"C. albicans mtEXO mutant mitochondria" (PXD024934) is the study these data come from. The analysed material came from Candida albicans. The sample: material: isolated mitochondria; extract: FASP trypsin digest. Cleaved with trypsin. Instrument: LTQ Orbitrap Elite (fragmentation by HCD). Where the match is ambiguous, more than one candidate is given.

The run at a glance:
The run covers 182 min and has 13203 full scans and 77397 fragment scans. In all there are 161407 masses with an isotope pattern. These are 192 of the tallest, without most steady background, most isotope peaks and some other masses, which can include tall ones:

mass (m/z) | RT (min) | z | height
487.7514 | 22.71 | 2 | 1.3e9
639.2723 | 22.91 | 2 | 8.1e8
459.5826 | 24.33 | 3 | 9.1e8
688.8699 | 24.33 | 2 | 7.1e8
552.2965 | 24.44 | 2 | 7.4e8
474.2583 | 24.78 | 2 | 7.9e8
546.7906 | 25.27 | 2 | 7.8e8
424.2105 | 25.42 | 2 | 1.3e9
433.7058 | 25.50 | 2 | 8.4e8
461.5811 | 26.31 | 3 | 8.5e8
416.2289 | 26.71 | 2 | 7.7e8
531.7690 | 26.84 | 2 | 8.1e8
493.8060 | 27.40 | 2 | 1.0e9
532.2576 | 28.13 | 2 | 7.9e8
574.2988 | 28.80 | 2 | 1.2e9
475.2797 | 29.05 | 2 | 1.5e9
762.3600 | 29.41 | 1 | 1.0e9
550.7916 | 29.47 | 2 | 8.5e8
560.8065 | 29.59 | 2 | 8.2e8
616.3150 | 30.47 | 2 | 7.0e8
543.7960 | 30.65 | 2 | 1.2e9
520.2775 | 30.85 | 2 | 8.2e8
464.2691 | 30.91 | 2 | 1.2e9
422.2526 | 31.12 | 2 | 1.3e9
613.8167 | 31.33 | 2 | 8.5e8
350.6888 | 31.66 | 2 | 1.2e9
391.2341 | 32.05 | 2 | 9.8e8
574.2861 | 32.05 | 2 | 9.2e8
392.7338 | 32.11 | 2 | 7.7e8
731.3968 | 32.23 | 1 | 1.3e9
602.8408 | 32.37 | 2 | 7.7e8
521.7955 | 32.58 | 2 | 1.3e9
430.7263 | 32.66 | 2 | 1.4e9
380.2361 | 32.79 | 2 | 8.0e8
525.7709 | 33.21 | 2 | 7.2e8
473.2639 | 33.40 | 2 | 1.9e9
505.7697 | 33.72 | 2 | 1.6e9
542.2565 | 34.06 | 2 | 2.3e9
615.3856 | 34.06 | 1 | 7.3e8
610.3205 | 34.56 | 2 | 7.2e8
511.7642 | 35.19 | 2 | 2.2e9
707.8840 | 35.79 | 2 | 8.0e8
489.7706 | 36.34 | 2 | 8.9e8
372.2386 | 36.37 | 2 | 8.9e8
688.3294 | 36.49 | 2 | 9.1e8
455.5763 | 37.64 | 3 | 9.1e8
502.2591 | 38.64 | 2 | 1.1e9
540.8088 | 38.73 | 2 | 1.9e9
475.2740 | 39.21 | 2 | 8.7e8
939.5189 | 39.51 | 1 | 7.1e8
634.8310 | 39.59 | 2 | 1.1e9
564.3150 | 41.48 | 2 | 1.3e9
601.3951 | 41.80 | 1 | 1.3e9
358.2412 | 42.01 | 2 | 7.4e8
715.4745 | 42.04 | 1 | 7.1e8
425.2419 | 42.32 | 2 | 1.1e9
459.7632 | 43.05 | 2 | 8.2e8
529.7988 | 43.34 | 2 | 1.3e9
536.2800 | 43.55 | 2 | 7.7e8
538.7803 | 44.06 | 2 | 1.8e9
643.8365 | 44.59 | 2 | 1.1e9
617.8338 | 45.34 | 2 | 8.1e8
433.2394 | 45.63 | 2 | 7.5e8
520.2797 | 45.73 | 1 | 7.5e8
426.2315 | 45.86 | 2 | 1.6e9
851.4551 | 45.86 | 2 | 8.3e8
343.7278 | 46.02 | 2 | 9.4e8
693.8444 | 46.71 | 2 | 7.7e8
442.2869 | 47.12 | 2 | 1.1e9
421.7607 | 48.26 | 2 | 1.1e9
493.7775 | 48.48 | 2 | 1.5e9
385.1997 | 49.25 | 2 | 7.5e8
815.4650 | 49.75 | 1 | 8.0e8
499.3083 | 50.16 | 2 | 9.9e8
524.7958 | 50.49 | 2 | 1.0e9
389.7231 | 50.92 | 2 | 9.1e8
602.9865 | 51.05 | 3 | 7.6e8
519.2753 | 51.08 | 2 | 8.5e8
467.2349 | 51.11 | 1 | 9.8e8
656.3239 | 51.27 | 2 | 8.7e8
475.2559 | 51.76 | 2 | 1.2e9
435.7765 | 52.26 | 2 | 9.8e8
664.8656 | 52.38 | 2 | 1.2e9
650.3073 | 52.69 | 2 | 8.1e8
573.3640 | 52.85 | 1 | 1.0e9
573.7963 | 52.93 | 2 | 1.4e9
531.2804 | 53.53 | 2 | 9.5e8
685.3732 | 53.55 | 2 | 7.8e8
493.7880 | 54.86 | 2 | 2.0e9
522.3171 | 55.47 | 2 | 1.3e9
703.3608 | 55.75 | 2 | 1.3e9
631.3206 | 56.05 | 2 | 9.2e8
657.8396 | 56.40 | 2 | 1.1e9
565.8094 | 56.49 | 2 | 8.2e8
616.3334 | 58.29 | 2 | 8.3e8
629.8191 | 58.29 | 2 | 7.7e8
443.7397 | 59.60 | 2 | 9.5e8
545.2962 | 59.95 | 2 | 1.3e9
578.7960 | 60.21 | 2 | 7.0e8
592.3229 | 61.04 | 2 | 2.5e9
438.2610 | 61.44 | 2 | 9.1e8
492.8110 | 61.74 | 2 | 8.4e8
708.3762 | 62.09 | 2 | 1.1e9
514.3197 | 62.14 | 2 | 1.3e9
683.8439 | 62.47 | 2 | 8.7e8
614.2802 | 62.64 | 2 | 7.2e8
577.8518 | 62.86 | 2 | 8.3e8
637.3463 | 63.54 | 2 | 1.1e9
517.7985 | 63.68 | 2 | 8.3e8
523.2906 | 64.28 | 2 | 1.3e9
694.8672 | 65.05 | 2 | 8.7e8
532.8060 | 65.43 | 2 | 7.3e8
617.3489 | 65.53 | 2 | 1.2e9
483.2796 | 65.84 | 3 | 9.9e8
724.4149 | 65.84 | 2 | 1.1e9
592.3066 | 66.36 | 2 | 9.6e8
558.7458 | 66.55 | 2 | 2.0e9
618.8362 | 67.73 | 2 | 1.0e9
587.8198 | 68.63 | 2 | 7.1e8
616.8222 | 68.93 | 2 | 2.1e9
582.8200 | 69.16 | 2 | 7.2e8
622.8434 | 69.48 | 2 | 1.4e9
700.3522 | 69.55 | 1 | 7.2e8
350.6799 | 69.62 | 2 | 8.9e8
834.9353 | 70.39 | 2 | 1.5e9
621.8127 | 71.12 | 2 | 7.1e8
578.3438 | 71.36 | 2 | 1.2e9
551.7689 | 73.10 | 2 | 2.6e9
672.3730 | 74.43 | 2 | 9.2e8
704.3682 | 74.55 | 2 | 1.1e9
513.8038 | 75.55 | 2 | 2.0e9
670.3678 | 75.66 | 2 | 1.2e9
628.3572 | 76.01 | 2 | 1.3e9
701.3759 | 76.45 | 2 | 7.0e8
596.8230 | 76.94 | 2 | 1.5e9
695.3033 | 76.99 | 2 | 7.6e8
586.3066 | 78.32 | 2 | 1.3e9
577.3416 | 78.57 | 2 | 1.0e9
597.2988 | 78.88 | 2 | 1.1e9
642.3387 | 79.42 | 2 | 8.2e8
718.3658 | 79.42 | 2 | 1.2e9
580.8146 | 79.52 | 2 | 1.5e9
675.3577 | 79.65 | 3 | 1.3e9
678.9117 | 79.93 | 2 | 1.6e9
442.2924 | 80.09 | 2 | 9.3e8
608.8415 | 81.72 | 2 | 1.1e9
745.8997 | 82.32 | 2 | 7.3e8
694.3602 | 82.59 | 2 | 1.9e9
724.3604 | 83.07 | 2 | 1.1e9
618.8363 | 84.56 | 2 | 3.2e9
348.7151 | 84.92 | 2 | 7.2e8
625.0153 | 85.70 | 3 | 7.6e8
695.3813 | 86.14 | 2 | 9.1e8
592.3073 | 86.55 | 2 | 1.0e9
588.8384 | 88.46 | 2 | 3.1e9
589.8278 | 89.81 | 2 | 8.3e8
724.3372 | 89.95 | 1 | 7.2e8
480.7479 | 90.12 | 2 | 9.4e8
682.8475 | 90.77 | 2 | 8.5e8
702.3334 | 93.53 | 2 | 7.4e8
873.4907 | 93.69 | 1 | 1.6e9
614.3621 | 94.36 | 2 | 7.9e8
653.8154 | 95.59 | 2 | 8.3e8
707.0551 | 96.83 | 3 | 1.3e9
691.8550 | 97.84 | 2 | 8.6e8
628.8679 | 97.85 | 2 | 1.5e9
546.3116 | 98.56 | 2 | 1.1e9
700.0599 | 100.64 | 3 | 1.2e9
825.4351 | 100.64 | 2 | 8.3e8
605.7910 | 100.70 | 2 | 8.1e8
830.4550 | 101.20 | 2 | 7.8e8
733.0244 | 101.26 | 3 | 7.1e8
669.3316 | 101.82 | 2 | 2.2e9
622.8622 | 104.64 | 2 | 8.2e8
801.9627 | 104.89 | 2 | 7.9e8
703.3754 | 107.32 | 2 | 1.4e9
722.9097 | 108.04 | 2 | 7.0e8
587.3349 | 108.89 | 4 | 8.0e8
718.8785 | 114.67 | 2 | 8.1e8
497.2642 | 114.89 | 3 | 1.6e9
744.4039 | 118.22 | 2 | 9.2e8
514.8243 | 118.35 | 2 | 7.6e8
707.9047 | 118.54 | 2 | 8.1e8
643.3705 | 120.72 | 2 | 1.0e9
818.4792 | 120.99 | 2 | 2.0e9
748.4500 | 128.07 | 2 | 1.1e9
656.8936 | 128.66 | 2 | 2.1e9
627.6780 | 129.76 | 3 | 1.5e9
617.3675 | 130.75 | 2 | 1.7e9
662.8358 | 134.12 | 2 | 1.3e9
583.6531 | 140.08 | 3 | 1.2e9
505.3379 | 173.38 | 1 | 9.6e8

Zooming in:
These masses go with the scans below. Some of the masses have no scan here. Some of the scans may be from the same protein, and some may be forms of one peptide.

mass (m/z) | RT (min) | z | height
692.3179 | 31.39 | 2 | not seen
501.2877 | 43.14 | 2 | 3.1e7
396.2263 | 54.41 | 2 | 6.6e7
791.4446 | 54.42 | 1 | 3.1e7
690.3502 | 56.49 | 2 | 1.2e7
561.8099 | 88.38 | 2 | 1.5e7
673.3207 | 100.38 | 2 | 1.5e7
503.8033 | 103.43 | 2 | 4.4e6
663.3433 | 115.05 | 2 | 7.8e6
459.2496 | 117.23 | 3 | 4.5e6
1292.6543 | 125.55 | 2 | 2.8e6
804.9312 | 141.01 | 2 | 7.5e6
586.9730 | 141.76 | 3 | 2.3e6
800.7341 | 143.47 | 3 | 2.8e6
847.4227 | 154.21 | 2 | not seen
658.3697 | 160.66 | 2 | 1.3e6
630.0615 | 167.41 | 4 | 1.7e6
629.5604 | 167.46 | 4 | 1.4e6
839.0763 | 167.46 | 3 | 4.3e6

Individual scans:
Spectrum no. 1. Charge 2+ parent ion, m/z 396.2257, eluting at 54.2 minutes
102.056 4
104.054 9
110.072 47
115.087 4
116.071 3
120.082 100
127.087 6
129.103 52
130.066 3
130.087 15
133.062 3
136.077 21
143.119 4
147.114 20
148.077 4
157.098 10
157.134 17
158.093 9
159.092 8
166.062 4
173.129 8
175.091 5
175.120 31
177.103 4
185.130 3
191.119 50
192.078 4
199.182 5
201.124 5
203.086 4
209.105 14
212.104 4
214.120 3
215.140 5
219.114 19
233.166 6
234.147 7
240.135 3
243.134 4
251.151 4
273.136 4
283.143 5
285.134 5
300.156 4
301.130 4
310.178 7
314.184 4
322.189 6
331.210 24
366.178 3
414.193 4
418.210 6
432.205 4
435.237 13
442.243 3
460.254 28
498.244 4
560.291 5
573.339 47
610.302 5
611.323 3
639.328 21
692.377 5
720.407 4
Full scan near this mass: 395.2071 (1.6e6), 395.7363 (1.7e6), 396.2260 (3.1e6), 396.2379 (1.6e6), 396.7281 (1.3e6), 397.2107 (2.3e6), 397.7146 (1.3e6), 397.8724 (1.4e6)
Best candidate: AFLEGVR
Confidence in the match: 0.99
Other candidates: none found
Matched peaks: 102.056 (imm(E)); 120.082 (imm(F)); 129.103 (internal-GV-28); 157.098 (internal-GV); 158.093 (y1-17); 175.120 (y1); 191.119 (a2); 215.140 (internal-LE-28); 219.114 (b2); 243.134 (internal-LE); 300.156 (internal-LEG); 314.184 (b3-18); 331.210 (y3); 442.243 (y4-18); 460.254 (y4); 573.339 (y5); 720.407 (y6)

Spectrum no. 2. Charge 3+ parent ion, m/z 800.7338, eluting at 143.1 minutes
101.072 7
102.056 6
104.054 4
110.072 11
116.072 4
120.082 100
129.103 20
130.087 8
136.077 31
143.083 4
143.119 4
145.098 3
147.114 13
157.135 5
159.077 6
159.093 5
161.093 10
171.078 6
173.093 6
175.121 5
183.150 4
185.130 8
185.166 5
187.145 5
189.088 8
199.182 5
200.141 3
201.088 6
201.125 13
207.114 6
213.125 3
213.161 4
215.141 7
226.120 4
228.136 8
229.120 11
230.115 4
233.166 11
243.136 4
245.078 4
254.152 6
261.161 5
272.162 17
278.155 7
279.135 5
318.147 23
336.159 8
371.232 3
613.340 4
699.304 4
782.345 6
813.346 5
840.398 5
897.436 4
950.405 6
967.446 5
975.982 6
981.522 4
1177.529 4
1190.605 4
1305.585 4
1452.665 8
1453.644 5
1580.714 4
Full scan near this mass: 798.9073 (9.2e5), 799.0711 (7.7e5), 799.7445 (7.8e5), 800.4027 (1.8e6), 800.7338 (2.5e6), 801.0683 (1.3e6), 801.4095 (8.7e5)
Best candidate: TSFISALVQFQNLHNYEEMK isolated at M+1
Confidence in the match: 0.99
Other candidates: none found
Matched peaks: 101.072 (imm(Q)); 102.056 (imm(E)); 104.054 (imm(M)); 110.072 (imm(H)); 120.082 (imm(F)); 129.103 (y1-18); 130.087 (y1-17); 136.077 (imm(Y)); 147.114 (y1); 157.135 (internal-AL-28); 159.077 (internal-SA); 161.093 (a2); 171.078 (b2-18); 185.130 (internal-AL); 185.166 (internal-LV-28); 189.088 (b2); 200.141 (internal-VQ-28); 201.125 (internal-IS); 213.161 (internal-LV); 228.136 (internal-VQ); 233.166 (internal-FI-28); 254.152 (internal-ISA-18); 261.161 (internal-FI); 272.162 (internal-ISA); 278.155 (y2); 318.147 (b3-18); 336.159 (b3); 371.232 (internal-SALV); 699.304 (y5); 782.345 (y12-17^2+); 813.346 (y6); 840.398 (y13^2+); 950.405 (y7); 967.446 (y16-17^2+); 975.982 (y16^2+); 1177.529 (y9); 1305.585 (y10); 1452.665 (y11); 1580.714 (y12)

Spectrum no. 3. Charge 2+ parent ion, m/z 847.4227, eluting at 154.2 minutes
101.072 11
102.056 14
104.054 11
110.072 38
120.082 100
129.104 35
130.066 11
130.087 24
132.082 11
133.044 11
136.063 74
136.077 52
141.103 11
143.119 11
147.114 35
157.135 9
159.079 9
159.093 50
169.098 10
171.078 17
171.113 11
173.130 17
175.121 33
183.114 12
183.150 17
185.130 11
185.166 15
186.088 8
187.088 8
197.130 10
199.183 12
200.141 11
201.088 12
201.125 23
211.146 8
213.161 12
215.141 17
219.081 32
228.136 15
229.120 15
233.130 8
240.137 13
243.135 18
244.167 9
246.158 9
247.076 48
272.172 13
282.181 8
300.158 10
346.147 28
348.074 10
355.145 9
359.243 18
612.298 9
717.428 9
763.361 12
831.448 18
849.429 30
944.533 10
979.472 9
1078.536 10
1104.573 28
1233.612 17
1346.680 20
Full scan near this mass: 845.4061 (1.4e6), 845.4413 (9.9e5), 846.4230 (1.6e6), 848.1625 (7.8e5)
Best candidate: DMVLEC[Carbamidomethyl]INNMILAR isolated at M+2
Confidence in the match: 0.99
Other candidates: none found
Matched peaks: 102.056 (imm(E)); 104.054 (imm(M)); 133.044 (imm(C(cam))); 175.121 (y1); 219.081 (a2); 246.158 (y2); 247.076 (b2); 346.147 (b3); 359.243 (y3); 831.448 (y7); 944.533 (y8); 1104.573 (y9); 1233.612 (y10); 1346.680 (y11)

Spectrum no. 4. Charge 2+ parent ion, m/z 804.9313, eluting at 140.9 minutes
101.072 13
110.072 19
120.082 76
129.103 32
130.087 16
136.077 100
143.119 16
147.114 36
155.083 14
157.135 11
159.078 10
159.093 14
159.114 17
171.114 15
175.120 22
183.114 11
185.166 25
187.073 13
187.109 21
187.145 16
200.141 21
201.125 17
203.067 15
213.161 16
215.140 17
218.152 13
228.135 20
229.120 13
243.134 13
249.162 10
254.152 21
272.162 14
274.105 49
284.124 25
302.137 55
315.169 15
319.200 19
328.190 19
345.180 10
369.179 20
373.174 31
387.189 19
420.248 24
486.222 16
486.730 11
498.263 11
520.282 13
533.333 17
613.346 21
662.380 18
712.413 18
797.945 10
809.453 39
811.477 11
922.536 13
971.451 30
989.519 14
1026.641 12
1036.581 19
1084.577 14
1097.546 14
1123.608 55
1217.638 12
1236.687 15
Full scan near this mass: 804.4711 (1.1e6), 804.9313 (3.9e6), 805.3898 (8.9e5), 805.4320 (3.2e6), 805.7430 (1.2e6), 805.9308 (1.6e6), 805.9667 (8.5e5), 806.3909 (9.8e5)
Best candidate: VSDALSNLFELTTAK
Confidence in the match: 0.99
Other candidates: none found
Matched peaks: 120.082 (imm(F)); 129.103 (y1-18); 130.087 (y1-17); 147.114 (y1); 159.114 (a2); 187.109 (b2); 200.141 (y2-18); 201.125 (y2-17); 218.152 (y2); 254.152 (internal-ALS-18); 272.162 (internal-ALS); 274.105 (internal-SDA); 284.124 (b3-18); 302.137 (b3); 315.169 (internal-LSN); 319.200 (y3); 345.180 (a4); 373.174 (b4); 387.189 (internal-SDAL); 420.248 (y4); 533.333 (y5); 662.380 (y6); 809.453 (y7); 922.536 (y8); 1036.581 (y9); 1123.608 (y10); 1236.687 (y11)
Probably co-isolated: QATFHAEQAIAYGTDVVGGINPR, 3+, precursor 805.75. Ions: 175.120 (y1); 613.346 (y6); 712.413 (y7); 1084.577 (y11); 1097.546 (b10)

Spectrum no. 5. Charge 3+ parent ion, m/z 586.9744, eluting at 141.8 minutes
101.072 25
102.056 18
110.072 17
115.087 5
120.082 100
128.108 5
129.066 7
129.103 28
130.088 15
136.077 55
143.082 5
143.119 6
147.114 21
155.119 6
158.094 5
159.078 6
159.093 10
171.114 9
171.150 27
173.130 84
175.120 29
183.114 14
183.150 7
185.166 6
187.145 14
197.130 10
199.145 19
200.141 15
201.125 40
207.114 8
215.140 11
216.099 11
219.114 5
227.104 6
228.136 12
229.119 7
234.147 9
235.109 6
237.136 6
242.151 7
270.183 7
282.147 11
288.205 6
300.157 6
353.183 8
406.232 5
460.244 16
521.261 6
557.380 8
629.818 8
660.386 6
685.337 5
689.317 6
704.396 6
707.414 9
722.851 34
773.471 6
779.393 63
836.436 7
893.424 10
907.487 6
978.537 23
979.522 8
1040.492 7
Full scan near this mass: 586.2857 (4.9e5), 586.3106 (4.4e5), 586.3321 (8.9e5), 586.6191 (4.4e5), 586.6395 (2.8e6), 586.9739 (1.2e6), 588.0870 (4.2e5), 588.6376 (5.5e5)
Best candidate: NLIQTALDSLNDPESK isolated at M+1
Confidence in the match: 0.85
Other candidates: none found
Matched peaks: 101.072 (imm(Q)); 102.056 (imm(E)); 129.103 (y1-18); 130.088 (y1-17); 147.114 (y1); 200.141 (a2); 228.136 (b2); 234.147 (y2); 460.244 (y4); 689.317 (y6)

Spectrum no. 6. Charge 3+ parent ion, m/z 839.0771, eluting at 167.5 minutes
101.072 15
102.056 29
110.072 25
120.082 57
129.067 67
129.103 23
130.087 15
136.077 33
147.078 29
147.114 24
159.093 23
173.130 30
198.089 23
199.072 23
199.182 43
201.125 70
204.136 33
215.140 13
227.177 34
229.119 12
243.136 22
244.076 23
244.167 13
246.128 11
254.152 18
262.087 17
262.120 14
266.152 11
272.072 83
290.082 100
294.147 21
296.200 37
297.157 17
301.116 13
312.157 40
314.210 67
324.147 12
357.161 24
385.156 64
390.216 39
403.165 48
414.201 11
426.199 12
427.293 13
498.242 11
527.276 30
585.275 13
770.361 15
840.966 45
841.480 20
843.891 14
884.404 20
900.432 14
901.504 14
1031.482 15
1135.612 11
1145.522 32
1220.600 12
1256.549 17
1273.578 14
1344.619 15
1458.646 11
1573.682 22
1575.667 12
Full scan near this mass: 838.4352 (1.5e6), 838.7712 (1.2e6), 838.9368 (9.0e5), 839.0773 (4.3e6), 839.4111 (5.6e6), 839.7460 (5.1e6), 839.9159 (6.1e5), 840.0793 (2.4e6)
Best candidate: EC[Carbamidomethyl]LISLLIDNAQNFNNEHWGK
Confidence in the match: 0.99
Other candidates: none found
Matched peaks: 101.072 (imm(Q)); 102.056 (a1); 110.072 (imm(H)); 120.082 (imm(F)); 129.103 (y1-18); 130.087 (y1-17); 147.114 (y1); 159.093 (imm(W)); 173.130 (internal-IS-28); 199.182 (internal-LI-28); 201.125 (internal-IS); 204.136 (y2); 227.177 (internal-LI); 229.119 (internal-ID); 262.087 (a2); 262.120 (internal-NF); 272.072 (b2-18); 290.082 (b2); 296.200 (internal-LIS-18); 301.116 (internal-DNA); 314.210 (internal-LIS); 324.147 (internal-HW); 385.156 (b3-18); 390.216 (y3); 403.165 (b3); 414.201 (internal-IDNA); 427.293 (internal-LISL); 498.242 (b4-18); 527.276 (y4); 585.275 (b5-18); 770.361 (y6); 843.891 (y14^2+); 884.404 (y7); 900.432 (y15^2+); 1031.482 (y8); 1145.522 (y9); 1256.549 (y10-17); 1273.578 (y10); 1344.619 (y11); 1458.646 (y12); 1573.682 (y13)

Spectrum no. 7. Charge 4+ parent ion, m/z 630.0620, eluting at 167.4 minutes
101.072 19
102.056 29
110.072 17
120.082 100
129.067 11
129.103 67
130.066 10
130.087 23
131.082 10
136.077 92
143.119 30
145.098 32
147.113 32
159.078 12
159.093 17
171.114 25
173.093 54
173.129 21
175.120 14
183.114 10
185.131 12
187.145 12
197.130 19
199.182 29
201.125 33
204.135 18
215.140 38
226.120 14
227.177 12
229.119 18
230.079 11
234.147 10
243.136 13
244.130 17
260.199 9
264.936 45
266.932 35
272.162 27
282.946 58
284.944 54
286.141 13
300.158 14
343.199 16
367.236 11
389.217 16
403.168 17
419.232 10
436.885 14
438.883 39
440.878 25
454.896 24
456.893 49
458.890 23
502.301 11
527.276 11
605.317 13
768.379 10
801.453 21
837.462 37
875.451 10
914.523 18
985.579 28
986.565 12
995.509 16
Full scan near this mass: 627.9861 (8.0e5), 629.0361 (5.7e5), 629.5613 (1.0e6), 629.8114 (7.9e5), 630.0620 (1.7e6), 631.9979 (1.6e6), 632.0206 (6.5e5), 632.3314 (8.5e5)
Best candidate: EC[Carbamidomethyl]LISLLIDNAQNFNNEHWGK isolated at M+2
Confidence in the match: 0.20
Other candidates: VAEVLEDKKRPIEDQC[Carbamidomethyl]DGNSSK (0.10)
More than one peptide fits the precursor and some of the fragments.
Matched peaks (first sequence): 101.072 (imm(Q)); 102.056 (a1); 110.072 (imm(H)); 120.082 (imm(F)); 129.103 (y1-18); 130.087 (y1-17); 147.113 (y1); 159.093 (imm(W)); 204.135 (y2); 403.168 (b3); 527.276 (y4)

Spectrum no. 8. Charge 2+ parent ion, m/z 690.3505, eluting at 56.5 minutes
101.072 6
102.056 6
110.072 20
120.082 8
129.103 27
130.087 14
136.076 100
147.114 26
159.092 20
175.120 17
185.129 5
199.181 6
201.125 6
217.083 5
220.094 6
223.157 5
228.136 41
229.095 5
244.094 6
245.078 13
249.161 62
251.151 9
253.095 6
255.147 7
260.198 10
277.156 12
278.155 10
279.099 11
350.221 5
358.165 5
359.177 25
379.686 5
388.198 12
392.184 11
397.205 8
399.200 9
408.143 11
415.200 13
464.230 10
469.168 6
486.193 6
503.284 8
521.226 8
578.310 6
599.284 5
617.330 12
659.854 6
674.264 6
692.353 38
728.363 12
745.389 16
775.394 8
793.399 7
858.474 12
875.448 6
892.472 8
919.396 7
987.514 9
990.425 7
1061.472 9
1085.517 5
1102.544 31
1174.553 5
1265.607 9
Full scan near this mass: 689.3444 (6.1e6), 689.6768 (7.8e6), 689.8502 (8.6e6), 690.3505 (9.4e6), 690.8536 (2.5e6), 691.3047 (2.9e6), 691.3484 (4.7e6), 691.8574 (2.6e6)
Best candidate: IYDEIQNNEIK isolated at M+1
Confidence in the match: 0.99
Other candidates: none found
Matched peaks: 101.072 (imm(Q)); 102.056 (imm(E)); 129.103 (y1-18); 130.087 (y1-17); 136.076 (imm(Y)); 147.114 (y1); 217.083 (internal-DE-28); 229.095 (internal-NN); 244.094 (internal-NE); 245.078 (internal-DE); 249.161 (a2); 260.198 (y2); 277.156 (b2); 279.099 (internal-YD); 358.165 (internal-DEI); 392.184 (b3); 408.143 (internal-YDE); 486.193 (internal-QNNE); 503.284 (y4); 521.226 (b4); 617.330 (y5); 728.363 (y6-17); 745.389 (y6); 858.474 (y7); 987.514 (y8); 1085.517 (y9-17); 1102.544 (y9); 1265.607 (y10)

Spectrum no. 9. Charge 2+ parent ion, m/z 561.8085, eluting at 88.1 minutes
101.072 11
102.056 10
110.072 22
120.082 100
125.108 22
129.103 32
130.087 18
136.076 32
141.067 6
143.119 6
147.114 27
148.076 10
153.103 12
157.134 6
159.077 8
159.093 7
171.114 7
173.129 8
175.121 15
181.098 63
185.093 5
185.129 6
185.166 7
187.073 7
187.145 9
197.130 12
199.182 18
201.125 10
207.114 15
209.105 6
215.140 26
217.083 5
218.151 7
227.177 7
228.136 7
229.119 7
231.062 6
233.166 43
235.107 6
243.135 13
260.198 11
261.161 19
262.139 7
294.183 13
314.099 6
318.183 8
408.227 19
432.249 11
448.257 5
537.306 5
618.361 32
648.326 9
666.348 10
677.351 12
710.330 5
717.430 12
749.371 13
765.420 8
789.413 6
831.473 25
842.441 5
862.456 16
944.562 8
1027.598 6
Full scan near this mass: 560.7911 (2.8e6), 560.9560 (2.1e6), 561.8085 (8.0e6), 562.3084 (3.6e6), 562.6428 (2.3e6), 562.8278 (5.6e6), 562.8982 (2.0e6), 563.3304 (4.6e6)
Best candidate: FLLTTDGLDK
Confidence in the match: 0.99
Other candidates: none found
Matched peaks: 120.082 (imm(F)); 129.103 (y1-18); 130.087 (y1-17); 147.114 (y1); 233.166 (a2); 261.161 (b2); 262.139 (y2); 432.249 (y4); 648.326 (y6); 749.371 (y7); 862.456 (y8)

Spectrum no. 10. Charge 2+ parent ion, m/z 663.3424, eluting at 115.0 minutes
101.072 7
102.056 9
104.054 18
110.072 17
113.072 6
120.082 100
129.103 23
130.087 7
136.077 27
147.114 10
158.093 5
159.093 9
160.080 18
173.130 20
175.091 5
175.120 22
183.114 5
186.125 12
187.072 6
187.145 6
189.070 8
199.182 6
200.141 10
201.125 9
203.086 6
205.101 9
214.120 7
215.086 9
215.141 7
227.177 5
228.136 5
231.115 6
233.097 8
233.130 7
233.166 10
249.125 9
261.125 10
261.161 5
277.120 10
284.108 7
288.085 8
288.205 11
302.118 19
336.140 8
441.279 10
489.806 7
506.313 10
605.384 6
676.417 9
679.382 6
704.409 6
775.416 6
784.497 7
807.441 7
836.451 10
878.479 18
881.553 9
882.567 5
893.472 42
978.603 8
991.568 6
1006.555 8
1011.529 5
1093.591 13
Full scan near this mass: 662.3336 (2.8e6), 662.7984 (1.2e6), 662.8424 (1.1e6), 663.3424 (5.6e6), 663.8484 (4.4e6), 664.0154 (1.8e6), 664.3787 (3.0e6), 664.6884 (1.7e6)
Best candidate: MTSIGC[Carbamidomethyl]AVAFLR
Confidence in the match: 0.99
Other candidates: none found
Matched peaks: 104.054 (imm(M)); 120.082 (imm(F)); 158.093 (y1-17); 173.130 (internal-SI-28); 175.120 (y1); 183.114 (internal-SI-18); 201.125 (internal-SI); 205.101 (a2); 215.086 (b2-18); 233.097 (b2); 233.166 (internal-FL-28); 261.161 (internal-FL); 288.205 (y2); 302.118 (b3-18); 506.313 (y4); 605.384 (y5); 676.417 (y6); 836.451 (y7); 893.472 (y8); 1006.555 (y9); 1093.591 (y10)

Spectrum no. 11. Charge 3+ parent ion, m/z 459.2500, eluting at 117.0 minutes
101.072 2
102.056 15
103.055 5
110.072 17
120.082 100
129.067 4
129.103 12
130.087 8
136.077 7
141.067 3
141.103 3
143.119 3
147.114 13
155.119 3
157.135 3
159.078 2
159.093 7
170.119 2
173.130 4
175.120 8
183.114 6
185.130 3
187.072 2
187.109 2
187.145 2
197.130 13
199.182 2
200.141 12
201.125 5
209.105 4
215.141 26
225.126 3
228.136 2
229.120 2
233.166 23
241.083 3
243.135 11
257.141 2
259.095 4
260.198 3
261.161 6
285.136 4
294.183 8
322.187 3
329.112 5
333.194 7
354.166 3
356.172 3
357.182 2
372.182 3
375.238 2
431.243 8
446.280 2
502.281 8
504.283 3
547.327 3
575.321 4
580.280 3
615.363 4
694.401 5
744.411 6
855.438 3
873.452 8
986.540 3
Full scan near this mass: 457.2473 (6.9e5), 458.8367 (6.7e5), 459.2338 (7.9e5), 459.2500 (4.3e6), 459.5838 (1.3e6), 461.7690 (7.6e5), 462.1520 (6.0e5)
Best candidate: FLEIEELAHFK
Confidence in the match: 0.99
Other candidates: none found
Matched peaks: 102.056 (imm(E)); 110.072 (imm(H)); 120.082 (imm(F)); 129.103 (y1-18); 130.087 (y1-17); 147.114 (y1); 157.135 (internal-LA-28); 185.130 (internal-LA); 209.105 (internal-AH); 215.141 (internal-LE-28); 225.126 (internal-LE-18); 233.166 (a2); 241.083 (internal-EE-18); 243.135 (internal-LE); 257.141 (internal-HF-28); 259.095 (internal-EE); 261.161 (b2); 285.136 (internal-HF); 294.183 (y2); 322.187 (internal-LAH); 354.166 (internal-EIE-18); 356.172 (internal-AHF); 372.182 (internal-EIE); 431.243 (y3); 502.281 (y4); 615.363 (y5); 744.411 (y6); 855.438 (y7-18); 873.452 (y7); 986.540 (y8)

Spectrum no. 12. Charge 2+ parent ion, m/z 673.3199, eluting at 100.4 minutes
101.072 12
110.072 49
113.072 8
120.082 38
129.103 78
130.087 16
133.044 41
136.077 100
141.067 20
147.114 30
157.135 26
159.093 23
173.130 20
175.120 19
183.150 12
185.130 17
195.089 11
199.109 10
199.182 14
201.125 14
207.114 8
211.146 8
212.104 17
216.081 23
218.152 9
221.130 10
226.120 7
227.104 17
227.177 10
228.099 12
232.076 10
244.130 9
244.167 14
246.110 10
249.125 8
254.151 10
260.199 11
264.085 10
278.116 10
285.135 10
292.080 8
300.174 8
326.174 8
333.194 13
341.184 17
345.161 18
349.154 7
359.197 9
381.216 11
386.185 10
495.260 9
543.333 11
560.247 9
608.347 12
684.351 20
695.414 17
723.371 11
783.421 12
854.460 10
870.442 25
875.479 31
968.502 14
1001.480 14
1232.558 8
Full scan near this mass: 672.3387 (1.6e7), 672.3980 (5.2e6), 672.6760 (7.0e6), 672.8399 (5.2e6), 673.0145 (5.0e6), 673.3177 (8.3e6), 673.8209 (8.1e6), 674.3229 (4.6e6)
Best candidate: IAC[Carbamidomethyl]MFDLNYAK
Confidence in the match: 0.99
Other candidates: none found
Matched peaks: 120.082 (imm(F)); 129.103 (y1-18); 130.087 (y1-17); 133.044 (imm(C(cam))); 136.077 (imm(Y)); 147.114 (y1); 157.135 (a2); 185.130 (b2); 201.125 (y2-17); 218.152 (y2); 345.161 (b3); 349.154 (internal-NYA); 381.216 (y3); 495.260 (y4); 608.347 (y5); 723.371 (y6); 870.442 (y7); 1001.480 (y8); 1232.558 (y10)

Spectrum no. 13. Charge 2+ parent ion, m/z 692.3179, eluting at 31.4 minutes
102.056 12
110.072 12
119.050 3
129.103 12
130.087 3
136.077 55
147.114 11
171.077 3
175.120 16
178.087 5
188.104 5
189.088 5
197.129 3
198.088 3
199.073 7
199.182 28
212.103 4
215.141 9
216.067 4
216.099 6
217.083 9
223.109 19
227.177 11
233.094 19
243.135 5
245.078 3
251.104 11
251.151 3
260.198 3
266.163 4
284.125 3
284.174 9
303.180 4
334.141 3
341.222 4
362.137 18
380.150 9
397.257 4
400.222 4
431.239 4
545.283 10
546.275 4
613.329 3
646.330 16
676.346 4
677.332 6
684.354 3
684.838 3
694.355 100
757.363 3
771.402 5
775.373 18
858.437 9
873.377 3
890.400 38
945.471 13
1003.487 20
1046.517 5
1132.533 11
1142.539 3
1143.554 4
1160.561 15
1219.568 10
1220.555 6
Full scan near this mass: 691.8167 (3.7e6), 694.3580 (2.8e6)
Best candidate: YSELDETNQQR isolated at M+1
Confidence in the match: 0.99
Other candidates: none found
Matched peaks: 102.056 (imm(E)); 136.077 (imm(Y)); 175.120 (y1); 188.104 (internal-TN-28); 189.088 (internal-SE-28); 198.088 (internal-TN-18); 199.073 (internal-SE-18); 215.141 (internal-EL-28); 216.099 (internal-TN); 217.083 (internal-SE); 223.109 (a2); 233.094 (b2-18); 243.135 (internal-EL); 245.078 (internal-DE); 251.104 (b2); 303.180 (y2); 362.137 (b3-18); 380.150 (b3); 431.239 (y3); 545.283 (y4); 646.330 (y5); 757.363 (y6-18); 775.373 (y6); 873.377 (y7-17); 890.400 (y7); 1003.487 (y8); 1132.533 (y9); 1219.568 (y10)

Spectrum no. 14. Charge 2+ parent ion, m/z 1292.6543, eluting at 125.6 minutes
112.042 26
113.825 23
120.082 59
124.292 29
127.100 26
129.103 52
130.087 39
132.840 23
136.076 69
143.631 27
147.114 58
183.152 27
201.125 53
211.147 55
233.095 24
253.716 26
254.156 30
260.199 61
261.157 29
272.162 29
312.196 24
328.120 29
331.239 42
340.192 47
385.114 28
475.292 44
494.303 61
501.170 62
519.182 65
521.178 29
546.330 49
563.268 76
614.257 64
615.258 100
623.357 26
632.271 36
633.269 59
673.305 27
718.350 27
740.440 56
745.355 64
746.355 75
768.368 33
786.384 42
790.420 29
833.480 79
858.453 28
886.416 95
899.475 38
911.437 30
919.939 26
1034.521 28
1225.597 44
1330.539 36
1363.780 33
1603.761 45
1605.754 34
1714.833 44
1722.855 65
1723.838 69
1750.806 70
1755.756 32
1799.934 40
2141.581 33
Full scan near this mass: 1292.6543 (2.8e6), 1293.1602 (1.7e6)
Best candidate: TMSSRPPEPEIYSQFPLEYALK isolated at M+1
Confidence in the match: 0.90
Other candidates: none found
Matched peaks: 120.082 (imm(F)); 129.103 (y1-18); 130.087 (y1-17); 136.076 (imm(Y)); 147.114 (y1); 233.095 (b2); 260.199 (y2); 331.239 (y3); 494.303 (y4); 563.268 (b5); 718.350 (internal-PEIYSQ); 833.480 (y7); 886.416 (b8); 1225.597 (b11); 1603.761 (b14); 1750.806 (b15)

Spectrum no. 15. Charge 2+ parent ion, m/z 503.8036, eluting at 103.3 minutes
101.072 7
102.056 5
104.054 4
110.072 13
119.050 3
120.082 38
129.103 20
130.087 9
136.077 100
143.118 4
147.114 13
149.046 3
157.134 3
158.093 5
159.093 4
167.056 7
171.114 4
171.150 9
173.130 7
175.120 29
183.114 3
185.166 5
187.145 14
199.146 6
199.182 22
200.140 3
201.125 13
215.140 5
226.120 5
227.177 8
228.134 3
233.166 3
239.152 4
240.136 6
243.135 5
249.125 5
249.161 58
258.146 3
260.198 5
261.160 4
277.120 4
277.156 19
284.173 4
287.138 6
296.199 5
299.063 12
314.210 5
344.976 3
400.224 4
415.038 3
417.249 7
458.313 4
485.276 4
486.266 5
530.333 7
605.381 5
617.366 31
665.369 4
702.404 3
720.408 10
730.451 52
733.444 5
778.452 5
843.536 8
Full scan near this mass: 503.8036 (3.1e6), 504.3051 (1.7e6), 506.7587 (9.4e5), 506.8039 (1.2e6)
Best candidate: YLLSIIER
Confidence in the match: 0.99
Other candidates: none found
Matched peaks: 102.056 (imm(E)); 136.077 (imm(Y)); 158.093 (y1-17); 173.130 (internal-LS-28); 175.120 (y1); 183.114 (internal-LS-18); 199.182 (internal-LL-28); 201.125 (internal-LS); 215.140 (internal-IE-28); 227.177 (internal-LL); 243.135 (internal-IE); 249.161 (a2); 277.156 (b2); 287.138 (y2-17); 296.199 (internal-LLS-18); 314.210 (internal-LLS); 400.224 (y3-17); 417.249 (y3); 530.333 (y4); 617.366 (y5); 730.451 (y6); 843.536 (y7)

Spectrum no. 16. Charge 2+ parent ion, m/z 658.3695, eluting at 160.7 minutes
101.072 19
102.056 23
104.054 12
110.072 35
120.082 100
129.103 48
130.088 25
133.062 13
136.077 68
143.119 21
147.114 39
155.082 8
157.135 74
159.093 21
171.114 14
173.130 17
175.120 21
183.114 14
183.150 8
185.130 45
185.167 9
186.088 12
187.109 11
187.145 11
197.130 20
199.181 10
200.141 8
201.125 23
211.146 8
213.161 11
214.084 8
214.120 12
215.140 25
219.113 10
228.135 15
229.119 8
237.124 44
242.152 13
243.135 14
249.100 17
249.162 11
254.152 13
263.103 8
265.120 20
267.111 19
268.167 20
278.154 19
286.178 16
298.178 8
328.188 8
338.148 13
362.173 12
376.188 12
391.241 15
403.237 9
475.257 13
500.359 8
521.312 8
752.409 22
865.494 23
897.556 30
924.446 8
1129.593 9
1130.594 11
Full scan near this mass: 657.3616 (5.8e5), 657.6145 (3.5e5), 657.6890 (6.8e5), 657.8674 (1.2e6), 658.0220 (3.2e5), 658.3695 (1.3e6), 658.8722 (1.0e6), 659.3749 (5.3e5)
Best candidate: ALTYLFDVLMK isolated at M+2
Confidence in the match: 0.99
Other candidates: none found
Matched peaks: 104.054 (imm(M)); 120.082 (imm(F)); 129.103 (y1-18); 130.088 (y1-17); 136.077 (imm(Y)); 147.114 (y1); 157.135 (a2); 185.130 (b2); 268.167 (b3-18); 278.154 (y2); 286.178 (b3); 328.188 (internal-DVL); 362.173 (internal-FDV); 376.188 (internal-LFD); 391.241 (y3); 475.257 (internal-LFDV); 752.409 (y6); 865.494 (y7); 1129.593 (y9); 1130.594 (y9 isotope)

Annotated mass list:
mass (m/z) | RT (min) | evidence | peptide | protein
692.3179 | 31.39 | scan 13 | YSELDETNQQR isolated at M+1 | Guanine nucleotide exchange factor in Golgi transport N-terminal family protein (A0A8H6F5K4)
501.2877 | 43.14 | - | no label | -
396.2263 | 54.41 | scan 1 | AFLEGVR | Guanine nucleotide exchange factor in Golgi transport N-terminal family protein (A0A8H6F5K4)
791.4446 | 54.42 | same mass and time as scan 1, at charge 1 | AFLEGVR | Guanine nucleotide exchange factor in Golgi transport N-terminal family protein (A0A8H6F5K4)
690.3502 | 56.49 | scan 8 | IYDEIQNNEIK isolated at M+1 | Guanine nucleotide exchange factor in Golgi transport N-terminal family protein (A0A8H6F5K4)
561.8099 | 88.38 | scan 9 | FLLTTDGLDK | Guanine nucleotide exchange factor in Golgi transport N-terminal family protein (A0A8H6F5K4)
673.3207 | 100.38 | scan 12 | IAC[Carbamidomethyl]MFDLNYAK | Guanine nucleotide exchange factor in Golgi transport N-terminal family protein (A0A8H6F5K4)
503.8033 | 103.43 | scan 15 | YLLSIIER | Guanine nucleotide exchange factor in Golgi transport N-terminal family protein (A0A8H6F5K4)
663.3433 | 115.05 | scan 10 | MTSIGC[Carbamidomethyl]AVAFLR | Guanine nucleotide exchange factor in Golgi transport N-terminal family protein (A0A8H6F5K4)
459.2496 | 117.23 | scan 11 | FLEIEELAHFK | Guanine nucleotide exchange factor in Golgi transport N-terminal family protein (A0A8H6F5K4)
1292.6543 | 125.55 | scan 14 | TMSSRPPEPEIYSQFPLEYALK isolated at M+1 | Guanine nucleotide exchange factor in Golgi transport N-terminal family protein (A0A8H6F5K4)
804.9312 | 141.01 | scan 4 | VSDALSNLFELTTAK | Guanine nucleotide exchange factor in Golgi transport N-terminal family protein (A0A8H6F5K4)
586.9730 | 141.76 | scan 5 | NLIQTALDSLNDPESK isolated at M+1 | Guanine nucleotide exchange factor in Golgi transport N-terminal family protein (A0A8H6F5K4)
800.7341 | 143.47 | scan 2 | TSFISALVQFQNLHNYEEMK isolated at M+1 | Guanine nucleotide exchange factor in Golgi transport N-terminal family protein (A0A8H6F5K4)
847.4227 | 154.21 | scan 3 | DMVLEC[Carbamidomethyl]INNMILAR isolated at M+2 | Guanine nucleotide exchange factor in Golgi transport N-terminal family protein (A0A8H6F5K4)
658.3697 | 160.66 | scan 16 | ALTYLFDVLMK isolated at M+2 | a variant or close relative of Guanine nucleotide exchange factor in Golgi transport N-terminal family protein (A0A8H6F5K4)
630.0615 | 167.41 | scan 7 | EC[Carbamidomethyl]LISLLIDNAQNFNNEHWGK isolated at M+2 (only a guess) | Guanine nucleotide exchange factor in Golgi transport N-terminal family protein (A0A8H6F5K4), if the peptide is right
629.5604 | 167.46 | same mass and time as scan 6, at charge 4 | EC[Carbamidomethyl]LISLLIDNAQNFNNEHWGK | Guanine nucleotide exchange factor in Golgi transport N-terminal family protein (A0A8H6F5K4)
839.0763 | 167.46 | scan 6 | EC[Carbamidomethyl]LISLLIDNAQNFNNEHWGK | Guanine nucleotide exchange factor in Golgi transport N-terminal family protein (A0A8H6F5K4)

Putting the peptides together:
- Scans 1, 2, 3, 4, 5, 6, 8, 9, 10, 11, 12, 13, 14, 15 and 16: 15 peptides of Guanine nucleotide exchange factor in Golgi transport N-terminal family protein (FOB64_000291, A0A8H6F5K4) or of its close relatives. Scan 7 may belong here too.